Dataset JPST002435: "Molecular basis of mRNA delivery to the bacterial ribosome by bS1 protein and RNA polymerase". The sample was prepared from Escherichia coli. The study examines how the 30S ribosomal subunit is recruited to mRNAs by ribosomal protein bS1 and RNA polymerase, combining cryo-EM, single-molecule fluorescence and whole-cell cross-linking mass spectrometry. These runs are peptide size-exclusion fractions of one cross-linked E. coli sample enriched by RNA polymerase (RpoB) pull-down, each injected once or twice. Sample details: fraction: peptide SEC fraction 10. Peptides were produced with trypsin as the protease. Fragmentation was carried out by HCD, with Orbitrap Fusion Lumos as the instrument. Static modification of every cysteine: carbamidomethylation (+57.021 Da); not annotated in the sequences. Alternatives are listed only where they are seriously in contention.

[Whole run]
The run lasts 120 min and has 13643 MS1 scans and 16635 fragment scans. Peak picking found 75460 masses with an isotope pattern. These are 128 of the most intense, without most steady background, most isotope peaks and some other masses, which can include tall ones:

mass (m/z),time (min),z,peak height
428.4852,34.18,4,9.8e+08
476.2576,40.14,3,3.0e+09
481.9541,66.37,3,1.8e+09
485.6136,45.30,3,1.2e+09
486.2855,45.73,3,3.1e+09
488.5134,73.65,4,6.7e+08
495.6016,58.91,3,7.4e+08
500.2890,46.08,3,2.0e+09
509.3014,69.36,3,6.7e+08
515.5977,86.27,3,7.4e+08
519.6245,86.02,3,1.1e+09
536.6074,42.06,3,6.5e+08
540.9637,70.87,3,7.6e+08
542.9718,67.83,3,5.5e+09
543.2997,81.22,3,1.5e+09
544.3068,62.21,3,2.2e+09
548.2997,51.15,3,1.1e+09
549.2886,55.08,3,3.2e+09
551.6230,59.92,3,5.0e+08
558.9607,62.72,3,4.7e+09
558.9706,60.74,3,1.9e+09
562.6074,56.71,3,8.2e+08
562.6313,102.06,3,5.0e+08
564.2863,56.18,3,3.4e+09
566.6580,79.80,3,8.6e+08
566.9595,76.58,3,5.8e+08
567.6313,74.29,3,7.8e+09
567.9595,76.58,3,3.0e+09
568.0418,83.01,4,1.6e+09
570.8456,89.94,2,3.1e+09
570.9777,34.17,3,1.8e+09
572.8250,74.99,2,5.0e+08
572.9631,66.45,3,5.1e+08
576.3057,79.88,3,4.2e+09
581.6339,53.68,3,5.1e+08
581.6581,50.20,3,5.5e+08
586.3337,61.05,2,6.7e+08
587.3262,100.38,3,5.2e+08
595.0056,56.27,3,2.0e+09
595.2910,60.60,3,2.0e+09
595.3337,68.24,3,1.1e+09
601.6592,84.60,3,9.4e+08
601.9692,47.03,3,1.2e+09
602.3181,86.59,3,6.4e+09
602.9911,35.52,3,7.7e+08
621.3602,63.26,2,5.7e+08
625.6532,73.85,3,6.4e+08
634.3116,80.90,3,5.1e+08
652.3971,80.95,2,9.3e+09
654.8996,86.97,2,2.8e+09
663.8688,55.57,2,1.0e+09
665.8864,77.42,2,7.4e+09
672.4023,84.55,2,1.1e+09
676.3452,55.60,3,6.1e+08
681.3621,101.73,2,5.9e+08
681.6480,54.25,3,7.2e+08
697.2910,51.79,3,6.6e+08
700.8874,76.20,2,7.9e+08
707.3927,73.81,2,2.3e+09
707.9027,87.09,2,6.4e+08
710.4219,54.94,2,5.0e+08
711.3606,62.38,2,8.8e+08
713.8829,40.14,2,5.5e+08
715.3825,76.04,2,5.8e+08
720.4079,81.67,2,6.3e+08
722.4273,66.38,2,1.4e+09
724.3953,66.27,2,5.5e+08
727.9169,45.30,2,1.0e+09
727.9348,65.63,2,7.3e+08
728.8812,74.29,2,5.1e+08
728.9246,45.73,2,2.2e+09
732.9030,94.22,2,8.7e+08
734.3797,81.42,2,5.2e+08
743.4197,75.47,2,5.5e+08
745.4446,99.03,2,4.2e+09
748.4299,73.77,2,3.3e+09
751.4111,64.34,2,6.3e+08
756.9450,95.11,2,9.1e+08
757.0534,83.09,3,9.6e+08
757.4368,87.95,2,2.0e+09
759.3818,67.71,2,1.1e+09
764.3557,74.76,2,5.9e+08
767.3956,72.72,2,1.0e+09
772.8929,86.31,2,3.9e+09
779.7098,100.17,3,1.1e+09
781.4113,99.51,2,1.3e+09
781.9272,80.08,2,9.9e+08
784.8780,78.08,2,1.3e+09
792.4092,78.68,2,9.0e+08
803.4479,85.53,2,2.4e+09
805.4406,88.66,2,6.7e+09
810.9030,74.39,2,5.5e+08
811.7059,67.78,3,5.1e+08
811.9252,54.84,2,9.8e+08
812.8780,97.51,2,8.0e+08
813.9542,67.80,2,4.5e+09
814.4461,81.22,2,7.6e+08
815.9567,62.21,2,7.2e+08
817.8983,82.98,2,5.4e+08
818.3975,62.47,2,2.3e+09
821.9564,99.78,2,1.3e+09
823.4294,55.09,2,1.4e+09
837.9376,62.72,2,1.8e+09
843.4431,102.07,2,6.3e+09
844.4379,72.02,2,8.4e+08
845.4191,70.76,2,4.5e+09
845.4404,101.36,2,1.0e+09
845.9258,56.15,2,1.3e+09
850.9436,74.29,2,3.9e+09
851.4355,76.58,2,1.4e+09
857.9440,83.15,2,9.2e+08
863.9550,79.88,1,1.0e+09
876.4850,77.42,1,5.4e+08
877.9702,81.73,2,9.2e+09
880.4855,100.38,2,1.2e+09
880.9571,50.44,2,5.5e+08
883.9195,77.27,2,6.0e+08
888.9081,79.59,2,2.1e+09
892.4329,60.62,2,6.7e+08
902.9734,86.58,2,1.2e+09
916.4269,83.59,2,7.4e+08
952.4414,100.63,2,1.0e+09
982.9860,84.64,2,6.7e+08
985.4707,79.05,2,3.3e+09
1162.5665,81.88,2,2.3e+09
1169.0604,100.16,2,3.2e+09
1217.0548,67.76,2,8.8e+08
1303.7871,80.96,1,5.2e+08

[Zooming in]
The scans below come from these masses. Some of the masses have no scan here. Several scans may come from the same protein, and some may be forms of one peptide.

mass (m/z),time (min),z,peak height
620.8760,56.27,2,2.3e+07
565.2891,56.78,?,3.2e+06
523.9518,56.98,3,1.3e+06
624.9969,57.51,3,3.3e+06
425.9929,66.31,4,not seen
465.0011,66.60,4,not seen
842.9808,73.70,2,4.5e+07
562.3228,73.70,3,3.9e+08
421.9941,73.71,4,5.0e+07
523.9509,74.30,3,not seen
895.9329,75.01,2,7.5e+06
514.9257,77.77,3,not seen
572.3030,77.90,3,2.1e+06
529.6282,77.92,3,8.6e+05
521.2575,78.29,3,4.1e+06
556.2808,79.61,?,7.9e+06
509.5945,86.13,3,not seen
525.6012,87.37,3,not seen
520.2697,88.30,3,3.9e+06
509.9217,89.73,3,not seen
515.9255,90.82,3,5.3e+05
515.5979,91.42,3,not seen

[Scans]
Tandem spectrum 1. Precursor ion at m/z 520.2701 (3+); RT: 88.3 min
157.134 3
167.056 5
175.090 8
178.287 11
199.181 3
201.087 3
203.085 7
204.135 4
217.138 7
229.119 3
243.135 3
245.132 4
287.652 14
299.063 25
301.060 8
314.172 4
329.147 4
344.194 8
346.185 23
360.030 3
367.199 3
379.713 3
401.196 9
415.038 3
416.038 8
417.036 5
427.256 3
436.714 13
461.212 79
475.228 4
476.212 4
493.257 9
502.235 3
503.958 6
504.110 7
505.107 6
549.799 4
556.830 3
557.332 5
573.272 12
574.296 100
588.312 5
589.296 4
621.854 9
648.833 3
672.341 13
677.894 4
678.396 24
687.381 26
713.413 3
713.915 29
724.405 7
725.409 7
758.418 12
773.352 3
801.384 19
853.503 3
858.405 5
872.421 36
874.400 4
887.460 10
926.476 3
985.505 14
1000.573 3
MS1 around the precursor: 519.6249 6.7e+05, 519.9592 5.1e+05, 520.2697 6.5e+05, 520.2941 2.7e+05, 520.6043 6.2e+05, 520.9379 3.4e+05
Fragment matches: no assignments
Match: unknown

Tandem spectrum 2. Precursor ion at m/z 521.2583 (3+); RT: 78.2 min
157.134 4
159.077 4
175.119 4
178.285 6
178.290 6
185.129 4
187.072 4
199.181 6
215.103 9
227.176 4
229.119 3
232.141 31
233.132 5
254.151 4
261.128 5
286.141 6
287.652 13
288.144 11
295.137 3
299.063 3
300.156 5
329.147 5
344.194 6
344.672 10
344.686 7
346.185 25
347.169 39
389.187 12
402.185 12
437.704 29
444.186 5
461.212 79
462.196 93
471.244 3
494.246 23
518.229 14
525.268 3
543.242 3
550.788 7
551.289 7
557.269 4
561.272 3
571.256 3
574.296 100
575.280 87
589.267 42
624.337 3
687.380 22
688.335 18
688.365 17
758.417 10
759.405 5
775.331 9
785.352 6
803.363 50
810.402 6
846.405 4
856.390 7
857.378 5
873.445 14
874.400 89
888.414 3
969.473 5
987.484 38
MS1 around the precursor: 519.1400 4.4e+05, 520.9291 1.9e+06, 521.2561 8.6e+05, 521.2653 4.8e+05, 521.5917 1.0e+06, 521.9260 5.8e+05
Fragment matches: y1 +R at 175.119; y2 +G at 232.141; y3 +N(deam) at 347.169; y4 +D at 462.196; y5 +L at 575.280; y5(2+) at 288.144; y6 +L at 688.365; y6(2+) at 344.686; y7 +A at 759.405; b2 +M(ox)L at 261.128; b3 +Q at 389.187; b4 +E at 518.229; b5 +A at 589.267; b6 +V at 688.335; b7 +D at 803.363; b8 +A at 874.400; b9 +L at 987.484; y4-H2O at 444.186; y5-H2O at 557.269; b5-CH4SO at 525.268; b5-H2O at 571.256; b6-CH4SO at 624.337; b7-H2O at 785.352; b8-CH4SO at 810.402; b8-H2O at 856.390; b8-NH3 at 857.378; b9-H2O at 969.473; a2 at 233.132; a5 at 561.272; a8 at 846.405; internal AL-CO at 157.134; internal DA-CO at 159.077; internal AL at 185.129; internal DA at 187.072; internal LL-CO at 199.181; internal VD at 215.103; internal LL at 227.176; internal LD at 229.119; internal AVD at 286.141; internal EAV at 300.156; internal QEA at 329.147
Match: M(ox)LQEAVDALLDN(deam)GR (confidence 0.85) or M(ox)LQEAVDALLDNGR as its M+1 isotope (confidence 0.10)

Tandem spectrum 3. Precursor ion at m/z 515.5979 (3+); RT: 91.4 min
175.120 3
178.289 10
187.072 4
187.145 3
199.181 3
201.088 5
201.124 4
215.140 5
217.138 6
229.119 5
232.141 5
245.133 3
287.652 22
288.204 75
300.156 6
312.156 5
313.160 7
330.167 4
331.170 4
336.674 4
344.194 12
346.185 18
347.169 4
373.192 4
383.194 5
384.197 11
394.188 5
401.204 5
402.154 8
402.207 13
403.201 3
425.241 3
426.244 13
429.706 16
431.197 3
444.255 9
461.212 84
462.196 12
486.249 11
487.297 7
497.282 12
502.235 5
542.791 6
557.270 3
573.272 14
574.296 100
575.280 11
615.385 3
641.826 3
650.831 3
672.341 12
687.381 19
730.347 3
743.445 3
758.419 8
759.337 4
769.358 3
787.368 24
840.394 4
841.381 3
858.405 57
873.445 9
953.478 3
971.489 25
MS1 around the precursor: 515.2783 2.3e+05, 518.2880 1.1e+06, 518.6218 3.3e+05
Fragment matches: y1 +R at 175.120; y2 +G at 232.141; y3 +N at 346.185; y4 +D at 461.212; y5 +L at 574.296; y5(2+) at 287.652; y6 +L at 687.381; y6(2+) at 344.194; y7 +A at 758.419; y8 +D at 873.445; y12(2+) at 650.831; b2 +ML at 245.133; b3 +Q at 373.192; b4 +E at 502.235; b5 +A at 573.272; b6 +V at 672.341; b7 +D at 787.368; b8 +A at 858.405; b9 +L at 971.489; y5-NH3 at 557.270; y12-H2O(2+) at 641.826; b7-H2O at 769.358; b8-H2O at 840.394; b8-NH3 at 841.381; b9-H2O at 953.478; a2 at 217.138; internal DA at 187.072; internal EA at 201.088; internal LD-CO at 201.124; internal LD at 229.119; internal EAV at 300.156
Match: MLQEAVDALLDNGR (confidence 0.99)

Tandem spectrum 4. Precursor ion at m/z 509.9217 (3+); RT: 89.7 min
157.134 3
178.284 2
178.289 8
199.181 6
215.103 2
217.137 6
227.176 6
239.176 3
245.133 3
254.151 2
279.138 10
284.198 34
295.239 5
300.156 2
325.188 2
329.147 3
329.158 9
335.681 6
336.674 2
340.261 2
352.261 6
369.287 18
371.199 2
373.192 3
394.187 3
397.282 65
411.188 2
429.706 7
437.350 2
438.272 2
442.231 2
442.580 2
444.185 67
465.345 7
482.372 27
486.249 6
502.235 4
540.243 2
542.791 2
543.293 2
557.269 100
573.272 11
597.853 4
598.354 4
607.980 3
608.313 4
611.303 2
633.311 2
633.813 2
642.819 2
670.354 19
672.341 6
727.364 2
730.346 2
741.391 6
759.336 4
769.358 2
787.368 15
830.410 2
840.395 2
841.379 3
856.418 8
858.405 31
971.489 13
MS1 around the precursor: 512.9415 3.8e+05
Relative to scan 3, this peptide measures about 17.03 Da lighter. The peaks in common include that scan's b2, b3, b4, b5, b6, b7, b8 and b9. Moved by the same mass, divided by the ion's charge: that scan's y3 to 329.158, y4 to 444.185, y5 to 557.269, y5(2+) to 279.138, y6 to 670.354.
Fragment matches: y3 +N(-nh3)GR at 329.158; y4 +D at 444.185; y5 +L at 557.269; y5(2+) at 279.138; y6 +L at 670.354; y6(2+) at 335.681; y7 +A at 741.391; y7(2+) at 371.199; y8 +D at 856.418; b2 +ML at 245.133; b3 +Q at 373.192; b4 +E at 502.235; b5 +A at 573.272; b6 +V at 672.341; b7 +D at 787.368; b8 +A at 858.405; b9 +L at 971.489; y5-NH3 at 540.243; y12-H2O(2+) at 633.311; b7-H2O at 769.358; b8-H2O at 840.395; b8-NH3 at 841.379; a2 at 217.137; a8 at 830.410; internal LL-CO at 199.181; internal VD at 215.103; internal LL at 227.176; internal EAV at 300.156; internal QEA at 329.147; internal LQEA at 442.231; y12-H2O(2+)+i at 633.813
Match: MLQEAVDALLDN(-nh3)GR (confidence 0.70)

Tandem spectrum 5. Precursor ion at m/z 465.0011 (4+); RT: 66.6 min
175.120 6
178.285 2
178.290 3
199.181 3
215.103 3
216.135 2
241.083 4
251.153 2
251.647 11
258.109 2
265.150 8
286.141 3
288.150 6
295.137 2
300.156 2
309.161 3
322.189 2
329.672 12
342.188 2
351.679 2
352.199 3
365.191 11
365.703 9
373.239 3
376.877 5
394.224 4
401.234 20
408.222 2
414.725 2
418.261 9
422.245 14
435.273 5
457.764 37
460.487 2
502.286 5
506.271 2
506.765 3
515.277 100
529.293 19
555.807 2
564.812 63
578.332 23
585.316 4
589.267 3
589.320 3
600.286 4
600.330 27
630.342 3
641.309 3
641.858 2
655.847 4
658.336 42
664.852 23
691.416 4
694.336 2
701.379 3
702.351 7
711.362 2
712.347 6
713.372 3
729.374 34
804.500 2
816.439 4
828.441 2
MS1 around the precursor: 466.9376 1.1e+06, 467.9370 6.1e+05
Fragment matches: y1 +R at 175.120; y4 +NGR at 502.286; y4(2+) at 251.647; y5(2+) +D at 309.161; y6(2+) +L at 365.703; y7(2+) +L at 422.245; y8(2+) +A at 457.764; y9(2+) +D at 515.277; y10(2+) +V at 564.812; y10(3+) at 376.877; y11(2+) +A at 600.330; y12(2+) +E at 664.852; b2 +RM at 288.150; b3 +L at 401.234; b4 +Q at 529.293; b4(2+) at 265.150; b5 +E at 658.336; b5(2+) at 329.672; b6 +A at 729.374; b6(2+) at 365.191; b7 +V at 828.441; b7(2+) at 414.725; y5-NH3 at 600.286; y5-H2O(2+) at 300.156; y6-NH3 at 713.372; y9-H2O(2+) at 506.271; y9-NH3(2+) at 506.765; y10-H2O(2+) at 555.807; y12-H2O(2+) at 655.847; b5-NH3 at 641.309; b6-H2O at 711.362; b6-NH3 at 712.347; a3 at 373.239; a5 at 630.342; a6 at 701.379; internal VD at 215.103; internal QE at 258.109; internal AVD at 286.141
Match: RMLQEAVDALLDNGRR (confidence 0.99)

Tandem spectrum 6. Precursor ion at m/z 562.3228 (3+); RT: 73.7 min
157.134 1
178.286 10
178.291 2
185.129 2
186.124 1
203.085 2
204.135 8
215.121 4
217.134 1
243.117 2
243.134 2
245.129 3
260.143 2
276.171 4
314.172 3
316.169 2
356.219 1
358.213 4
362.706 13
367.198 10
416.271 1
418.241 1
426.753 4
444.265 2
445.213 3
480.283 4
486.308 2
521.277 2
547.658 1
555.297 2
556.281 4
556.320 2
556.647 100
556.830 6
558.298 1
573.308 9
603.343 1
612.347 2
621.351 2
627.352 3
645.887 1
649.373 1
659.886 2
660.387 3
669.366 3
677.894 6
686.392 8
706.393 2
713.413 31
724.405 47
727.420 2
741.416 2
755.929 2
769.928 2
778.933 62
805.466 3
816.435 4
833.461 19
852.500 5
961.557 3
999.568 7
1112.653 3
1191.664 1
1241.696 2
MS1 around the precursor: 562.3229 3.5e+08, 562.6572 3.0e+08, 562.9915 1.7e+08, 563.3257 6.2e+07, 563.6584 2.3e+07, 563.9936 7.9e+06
Fragment matches: y2 +GK at 204.135; y3 +Y at 367.198; y4 +I at 480.283; y5 +F at 627.352; y6 +P at 724.405; y6(2+) at 362.706; y7 +K at 852.500; y7(2+) at 426.753; y8 +F at 999.568; y9 +L at 1112.653; y9(2+) at 556.830; y10 +E at 1241.696; y10(2+) at 621.351; y11(2+) +L at 677.894; y12(2+) +A at 713.413; y13(2+) +M at 778.933; b2 +KM at 260.143; b4 +AL at 444.265; b5 +E at 573.308; b6 +L at 686.392; b7 +F at 833.461; b8 +K at 961.557; b10(2+) +PF at 603.343; b11(2+) +I at 659.886; b12(2+) +Y at 741.416; b13(2+) +G at 769.928; y2-H2O at 186.124; y7-NH3(2+) at 418.241; y10-H2O(2+) at 612.347; b2-NH3 at 243.117; b5-H2O at 555.297; b5-NH3 at 556.281; b6-NH3 at 669.366; b7-NH3 at 816.435; a4 at 416.271; a7 at 805.466; prec-H2O(3+) at 556.320; prec-NH3(3+) at 556.647; internal AL-CO at 157.134; internal AL at 185.129; internal MA at 203.085; internal PF-CO at 217.134; internal LE at 243.134; internal PF at 245.129; internal FK at 276.171; internal ALE at 314.172; internal MAL at 316.169; internal LEL at 356.219; internal PFI at 358.213; internal MALE at 445.213; internal LFKP at 486.308; internal PFIY at 521.277; b11(2+)+i at 660.387
Match: KMALELFKPFIYGK (confidence 0.99)

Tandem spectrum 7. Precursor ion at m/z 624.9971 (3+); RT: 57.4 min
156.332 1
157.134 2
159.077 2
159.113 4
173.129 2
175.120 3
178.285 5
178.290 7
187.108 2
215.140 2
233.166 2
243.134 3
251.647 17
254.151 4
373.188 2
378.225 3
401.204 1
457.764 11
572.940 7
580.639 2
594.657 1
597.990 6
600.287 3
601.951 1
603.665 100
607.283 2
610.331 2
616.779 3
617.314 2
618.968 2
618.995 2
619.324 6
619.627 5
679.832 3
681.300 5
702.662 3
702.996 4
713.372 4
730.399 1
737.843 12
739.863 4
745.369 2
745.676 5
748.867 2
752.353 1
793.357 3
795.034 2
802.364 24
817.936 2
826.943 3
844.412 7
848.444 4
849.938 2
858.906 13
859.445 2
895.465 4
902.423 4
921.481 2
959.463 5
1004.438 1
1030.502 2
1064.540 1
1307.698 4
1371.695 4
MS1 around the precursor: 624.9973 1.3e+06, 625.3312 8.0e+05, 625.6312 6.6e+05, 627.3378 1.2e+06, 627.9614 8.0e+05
Relative to scan 5, this peptide measures about 15.99 Da heavier. Recurring here: that scan's y1, y4(2+) and y8(2+). Shifted by that mass, divided by the ion's charge: that scan's b6 to 745.369, b6(2+) to 373.188.
Fragment matches: y1 +R at 175.120; y4(2+) +NGR at 251.647; y5 +D at 617.314; y6 +L at 730.399; y8(2+) +AL at 457.764; b6 at 745.369; b6(2+) at 373.188; b8 +VD at 959.463; b9 +A at 1030.502; b12 +LLD at 1371.695; b15(2+) +NGR at 849.938; y4-NH3(2+) at 243.134; y5-NH3 at 600.287; y6-NH3 at 713.372; b5-CH4SO at 610.331; b8-CH4SO at 895.465; b12-CH4SO at 1307.698; prec-CH4SO(3+) at 603.665; prec-H2O(3+) at 618.995; prec-NH3(3+) at 619.324
Match: RM(ox)LQEAVDALLDNGRR (confidence 0.90)

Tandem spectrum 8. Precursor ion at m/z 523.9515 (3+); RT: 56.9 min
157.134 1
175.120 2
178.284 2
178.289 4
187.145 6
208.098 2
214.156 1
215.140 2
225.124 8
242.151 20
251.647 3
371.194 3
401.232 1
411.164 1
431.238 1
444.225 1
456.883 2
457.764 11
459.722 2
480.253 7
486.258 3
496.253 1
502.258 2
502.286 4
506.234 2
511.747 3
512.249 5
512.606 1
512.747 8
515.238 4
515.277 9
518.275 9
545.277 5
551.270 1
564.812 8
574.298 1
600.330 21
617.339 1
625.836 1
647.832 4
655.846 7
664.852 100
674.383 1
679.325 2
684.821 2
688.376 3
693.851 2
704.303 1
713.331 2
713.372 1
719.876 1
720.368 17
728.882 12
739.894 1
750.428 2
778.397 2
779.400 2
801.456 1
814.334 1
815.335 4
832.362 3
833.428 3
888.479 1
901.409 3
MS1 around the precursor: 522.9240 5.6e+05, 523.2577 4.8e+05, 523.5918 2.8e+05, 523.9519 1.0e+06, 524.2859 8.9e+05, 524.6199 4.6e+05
Against scan 5, the neutral mass is about 287.14 Da lighter. The peaks in common include scan 5's y1, y4, y4(2+), y8(2+), y9(2+), y10(2+), y11(2+) and y12(2+). Moved by the same mass: that scan's b4 to 242.151 (b2 here), b5 to 371.194 (b3 here).
Fragment matches: y1 +R at 175.120; y4 +NGR at 502.286; y4(2+) at 251.647; y8(2+) at 457.764; y9(2+) +D at 515.277; y10(2+) +V at 564.812; y11(2+) +A at 600.330; y12(2+) +E at 664.852; y13(2+) +Q at 728.882; y13(3+) at 486.258; b2 +LQ at 242.151; b3 +E at 371.194; y6-NH3 at 713.372; y12-H2O(2+) at 655.846; y13-H2O(2+) at 719.876; y13-NH3(2+) at 720.368; b2-NH3 at 225.124; a2 at 214.156; prec-NH3(3+) at 518.275
Match: LQEAVDALLDNGRR (confidence 0.99)

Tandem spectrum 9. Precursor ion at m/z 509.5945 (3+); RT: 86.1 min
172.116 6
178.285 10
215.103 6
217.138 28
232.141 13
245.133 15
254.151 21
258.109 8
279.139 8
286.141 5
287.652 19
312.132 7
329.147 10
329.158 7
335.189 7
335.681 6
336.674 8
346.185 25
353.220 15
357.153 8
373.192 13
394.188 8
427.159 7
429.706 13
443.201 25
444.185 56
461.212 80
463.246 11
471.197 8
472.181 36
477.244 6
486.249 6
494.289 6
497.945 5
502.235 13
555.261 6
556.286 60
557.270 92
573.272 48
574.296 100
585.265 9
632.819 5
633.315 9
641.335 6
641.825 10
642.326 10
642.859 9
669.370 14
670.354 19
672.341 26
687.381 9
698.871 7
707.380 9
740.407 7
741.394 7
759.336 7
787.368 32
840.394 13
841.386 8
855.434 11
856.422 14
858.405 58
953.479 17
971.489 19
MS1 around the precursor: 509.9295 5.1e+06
Fragment matches: no assignments
Match: no confident match

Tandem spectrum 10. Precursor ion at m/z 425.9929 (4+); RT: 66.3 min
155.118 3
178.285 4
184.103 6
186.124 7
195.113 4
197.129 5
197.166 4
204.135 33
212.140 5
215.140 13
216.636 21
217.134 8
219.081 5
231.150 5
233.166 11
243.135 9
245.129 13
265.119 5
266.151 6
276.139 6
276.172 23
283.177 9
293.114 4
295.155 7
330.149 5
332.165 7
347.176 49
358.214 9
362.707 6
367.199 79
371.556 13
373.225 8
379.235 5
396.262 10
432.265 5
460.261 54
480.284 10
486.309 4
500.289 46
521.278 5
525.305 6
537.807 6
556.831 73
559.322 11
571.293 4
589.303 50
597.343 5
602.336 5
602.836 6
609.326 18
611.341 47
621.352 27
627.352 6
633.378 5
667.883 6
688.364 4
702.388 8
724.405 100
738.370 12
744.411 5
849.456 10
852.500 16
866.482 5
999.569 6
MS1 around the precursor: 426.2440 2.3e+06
Against scan 6, the neutral mass is about 16.00 Da heavier. The peaks in common include scan 6's y4, y5, y6, y6(2+), y7, y8, y9(2+) and y10(2+). Moved by the same mass: that scan's b2 to 276.139, b4 to 460.261, b5 to 589.303, b6 to 702.388, b7 to 849.456.
Fragment matches: y2 +GK at 204.135; y3 +Y at 367.199; y3(2+) at 184.103; y4 +I at 480.284; y5 +F at 627.352; y6 +P at 724.405; y6(2+) at 362.707; y7 +K at 852.500; y8 +F at 999.569; y8(2+) at 500.289; y9(2+) +L at 556.831; y9(3+) at 371.556; y10(2+) +E at 621.352; b2 +KM(ox) at 276.139; b3 +A at 347.176; b4 +L at 460.261; b5 +E at 589.303; b5(2+) at 295.155; b6 +L at 702.388; b7 +F at 849.456; b9(2+) +KP at 537.807; b10(2+) +F at 611.341; b11(2+) +I at 667.883; y2-H2O at 186.124; b2-CH4SO at 212.140; b3-CH4SO at 283.177; b3-NH3 at 330.149; b4-CH4SO at 396.262; b5-CH4SO at 525.305; b5-H2O at 571.293; b10-H2O(2+) at 602.336; a4 at 432.265; internal LE-CO at 215.140; internal PF-CO at 217.134; internal M(ox)A at 219.081; internal LE at 243.135; internal PF at 245.129; internal FK at 276.172; internal M(ox)AL at 332.165; internal PFI at 358.214; internal FKP at 373.225; internal LFKP at 486.309; internal PFIY at 521.278; b10-H2O(2+)+i at 602.836
Match: KM(ox)ALELFKPFIYGK (confidence 0.99)

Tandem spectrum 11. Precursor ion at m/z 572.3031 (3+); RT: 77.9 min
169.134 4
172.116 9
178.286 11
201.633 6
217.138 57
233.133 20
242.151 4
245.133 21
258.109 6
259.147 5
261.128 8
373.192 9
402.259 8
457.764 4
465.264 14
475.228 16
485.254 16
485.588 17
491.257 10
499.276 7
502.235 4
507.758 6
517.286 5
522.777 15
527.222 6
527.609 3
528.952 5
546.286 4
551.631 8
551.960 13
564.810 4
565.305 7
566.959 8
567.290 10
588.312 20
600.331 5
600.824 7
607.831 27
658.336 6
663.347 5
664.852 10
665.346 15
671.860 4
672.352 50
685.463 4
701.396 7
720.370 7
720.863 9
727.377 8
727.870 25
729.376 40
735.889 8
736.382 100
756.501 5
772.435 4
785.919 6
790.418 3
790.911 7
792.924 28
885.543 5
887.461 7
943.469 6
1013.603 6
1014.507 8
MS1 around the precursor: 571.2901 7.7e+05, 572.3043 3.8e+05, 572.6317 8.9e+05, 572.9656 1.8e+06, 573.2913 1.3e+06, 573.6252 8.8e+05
Fragment matches: no assignments
Match: none found

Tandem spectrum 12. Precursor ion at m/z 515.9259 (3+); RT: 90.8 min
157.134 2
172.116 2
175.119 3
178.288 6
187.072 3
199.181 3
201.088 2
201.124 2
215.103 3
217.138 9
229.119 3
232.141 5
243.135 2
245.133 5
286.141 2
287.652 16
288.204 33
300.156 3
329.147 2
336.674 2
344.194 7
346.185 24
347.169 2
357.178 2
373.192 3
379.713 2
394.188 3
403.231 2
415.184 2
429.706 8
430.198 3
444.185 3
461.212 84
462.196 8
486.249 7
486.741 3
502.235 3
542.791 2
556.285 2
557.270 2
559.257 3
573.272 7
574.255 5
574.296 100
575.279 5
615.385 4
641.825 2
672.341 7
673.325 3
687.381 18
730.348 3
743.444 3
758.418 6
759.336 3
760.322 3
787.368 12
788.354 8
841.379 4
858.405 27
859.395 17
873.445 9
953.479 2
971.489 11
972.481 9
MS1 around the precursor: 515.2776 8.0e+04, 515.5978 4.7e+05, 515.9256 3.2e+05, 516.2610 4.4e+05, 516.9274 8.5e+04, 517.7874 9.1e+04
Fragment matches: y1 +R at 175.119; y2 +G at 232.141; y3 +N at 346.185; y4 +D at 461.212; y5 +L at 574.296; y5(2+) at 287.652; y6 +L at 687.381; y6(2+) at 344.194; y7 +A at 758.418; y7(2+) at 379.713; y8 +D at 873.445; b2 +ML at 245.133; b3 +Q at 373.192; b4 +E at 502.235; b5 +A at 573.272; b6 +V at 672.341; b7 +D at 787.368; b8 +A at 858.405; b9 +L at 971.489; y4-NH3 at 444.185; y5-H2O at 556.285; y5-NH3 at 557.270; y12-H2O(2+) at 641.825; b8-NH3 at 841.379; b9-H2O at 953.479; a2 at 217.138; internal DA at 187.072; internal EA at 201.088; internal LD-CO at 201.124; internal VD at 215.103; internal LD at 229.119; internal AVD at 286.141; internal EAV at 300.156; internal QEA at 329.147; internal AVDA at 357.178; internal EAVD at 415.184
Match: MLQEAVDALLDNGR as its M+1 isotope (confidence 0.85)

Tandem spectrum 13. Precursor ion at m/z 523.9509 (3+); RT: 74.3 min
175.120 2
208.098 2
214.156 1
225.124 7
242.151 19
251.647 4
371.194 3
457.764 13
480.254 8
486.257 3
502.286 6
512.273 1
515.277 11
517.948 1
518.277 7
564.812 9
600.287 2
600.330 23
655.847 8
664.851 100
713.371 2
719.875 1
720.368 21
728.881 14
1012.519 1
The same precursor as scan 8, but 17 min later. Shared peaks include scan 8's y4(2+), y8(2+), y9(2+), y10(2+), y11(2+), y12(2+), y13(2+) and y13(3+).
Fragment matches: y1 +R at 175.120; y4 +NGR at 502.286; y4(2+) at 251.647; y8(2+) at 457.764; y9(2+) +D at 515.277; y10(2+) +V at 564.812; y11(2+) +A at 600.330; y12(2+) +E at 664.851; y13(2+) +Q at 728.881; y13(3+) at 486.257; b2 +LQ at 242.151; b3 +E at 371.194; y5-NH3 at 600.287; y6-NH3 at 713.371; y9-NH3 at 1012.519; y12-H2O(2+) at 655.847; y13-H2O(2+) at 719.875; y13-NH3(2+) at 720.368; b2-NH3 at 225.124; a2 at 214.156; prec-H2O(3+) at 517.948; prec-NH3(3+) at 518.277
Match: LQEAVDALLDNGRR (confidence 0.99)

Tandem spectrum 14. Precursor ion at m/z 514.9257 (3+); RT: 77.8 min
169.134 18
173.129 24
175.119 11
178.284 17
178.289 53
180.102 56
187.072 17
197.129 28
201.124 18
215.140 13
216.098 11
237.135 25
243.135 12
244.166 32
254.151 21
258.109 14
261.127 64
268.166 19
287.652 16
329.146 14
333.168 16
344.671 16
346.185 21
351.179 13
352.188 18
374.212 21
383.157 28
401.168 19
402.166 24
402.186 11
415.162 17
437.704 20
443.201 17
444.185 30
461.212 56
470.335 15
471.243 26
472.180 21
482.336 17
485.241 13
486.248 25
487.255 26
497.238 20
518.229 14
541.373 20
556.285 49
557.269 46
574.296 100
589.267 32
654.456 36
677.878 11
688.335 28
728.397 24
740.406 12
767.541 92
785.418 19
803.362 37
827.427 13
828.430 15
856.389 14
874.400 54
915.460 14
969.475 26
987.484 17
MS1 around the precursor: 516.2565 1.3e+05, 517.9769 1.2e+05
Fragment matches: no assignments
Match: no peptide assigned

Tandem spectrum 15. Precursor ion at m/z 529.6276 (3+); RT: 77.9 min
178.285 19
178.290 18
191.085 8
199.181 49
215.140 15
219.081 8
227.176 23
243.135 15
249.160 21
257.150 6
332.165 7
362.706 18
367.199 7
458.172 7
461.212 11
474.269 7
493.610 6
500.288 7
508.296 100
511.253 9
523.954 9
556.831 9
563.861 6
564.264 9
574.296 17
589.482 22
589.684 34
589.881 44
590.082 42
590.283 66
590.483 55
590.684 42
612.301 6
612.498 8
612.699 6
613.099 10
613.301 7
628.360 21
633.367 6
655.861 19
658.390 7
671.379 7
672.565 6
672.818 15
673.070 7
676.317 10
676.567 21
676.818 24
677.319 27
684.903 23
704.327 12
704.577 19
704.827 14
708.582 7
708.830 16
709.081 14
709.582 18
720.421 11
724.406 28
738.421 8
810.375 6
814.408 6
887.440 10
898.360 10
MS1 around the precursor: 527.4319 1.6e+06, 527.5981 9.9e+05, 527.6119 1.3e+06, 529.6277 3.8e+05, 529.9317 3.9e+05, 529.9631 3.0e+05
Fragment matches: y3 +YGK at 367.199; y6 +PFI at 724.406; y6(2+) at 362.706; y8(2+) +FK at 500.288; y9(2+) +L at 556.831; y10(2+) +E(me) at 628.360; y11(2+) +L at 684.903; y12(2+) +A at 720.421; b2 +M(ox)A at 219.081; b3 +L at 332.165; b6-CH4SO at 671.379; a2 at 191.085; prec-CH4SO(3+) at 508.296; prec-NH3(3+) at 523.954
Match: M(ox)ALE(me)LFKPFIYGK (confidence 0.35)

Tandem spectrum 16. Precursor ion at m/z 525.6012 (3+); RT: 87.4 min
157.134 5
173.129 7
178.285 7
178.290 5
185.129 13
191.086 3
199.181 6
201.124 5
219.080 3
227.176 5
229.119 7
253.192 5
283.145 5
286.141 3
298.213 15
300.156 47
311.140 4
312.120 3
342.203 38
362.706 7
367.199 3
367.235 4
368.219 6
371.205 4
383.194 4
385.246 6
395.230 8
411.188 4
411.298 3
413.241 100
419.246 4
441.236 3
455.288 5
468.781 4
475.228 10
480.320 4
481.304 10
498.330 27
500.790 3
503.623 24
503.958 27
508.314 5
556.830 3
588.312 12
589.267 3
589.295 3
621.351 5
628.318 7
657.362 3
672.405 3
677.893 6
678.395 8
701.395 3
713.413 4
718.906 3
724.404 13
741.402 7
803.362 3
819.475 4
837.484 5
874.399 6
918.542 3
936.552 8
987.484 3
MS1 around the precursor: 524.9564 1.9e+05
Fragment matches: no assignments
Match: not identified

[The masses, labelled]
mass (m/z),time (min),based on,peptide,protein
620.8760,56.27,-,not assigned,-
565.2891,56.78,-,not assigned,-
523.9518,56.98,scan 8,LQEAVDALLDNGRR,rpoC
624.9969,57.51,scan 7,RM(ox)LQEAVDALLDNGRR,rpoC
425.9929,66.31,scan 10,KM(ox)ALELFKPFIYGK,rpoC
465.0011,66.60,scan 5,RMLQEAVDALLDNGRR,rpoC
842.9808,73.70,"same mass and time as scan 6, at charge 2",KMALELFKPFIYGK,rpoC
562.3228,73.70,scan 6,KMALELFKPFIYGK,rpoC
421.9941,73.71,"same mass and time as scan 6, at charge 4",KMALELFKPFIYGK,rpoC
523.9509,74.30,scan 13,LQEAVDALLDNGRR,rpoC
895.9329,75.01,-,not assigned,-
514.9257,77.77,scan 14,not assigned,-
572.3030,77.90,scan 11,not assigned,-
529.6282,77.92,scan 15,M(ox)ALE(me)LFKPFIYGK (only a guess),"rpoC, if the peptide is right"
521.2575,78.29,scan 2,M(ox)LQEAVDALLDN(deam)GR,rpoC
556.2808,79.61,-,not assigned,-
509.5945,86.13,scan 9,not assigned,-
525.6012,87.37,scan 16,not assigned,-
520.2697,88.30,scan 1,not assigned,-
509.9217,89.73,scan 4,MLQEAVDALLDN(-nh3)GR (uncertain),"rpoC, if the peptide is right"
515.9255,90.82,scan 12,MLQEAVDALLDNGR as its M+1 isotope,rpoC
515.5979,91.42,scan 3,MLQEAVDALLDNGR,rpoC

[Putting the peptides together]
- Scans 2, 3, 5, 6, 7, 8, 10, 12 and 13: 4 peptides of DNA-directed RNA polymerase subunit beta' (rpoC, P0A8T8). These scans cover residues 297-312 and 371-384 of its 1407 residues. Scans 4 and 15 may belong here too.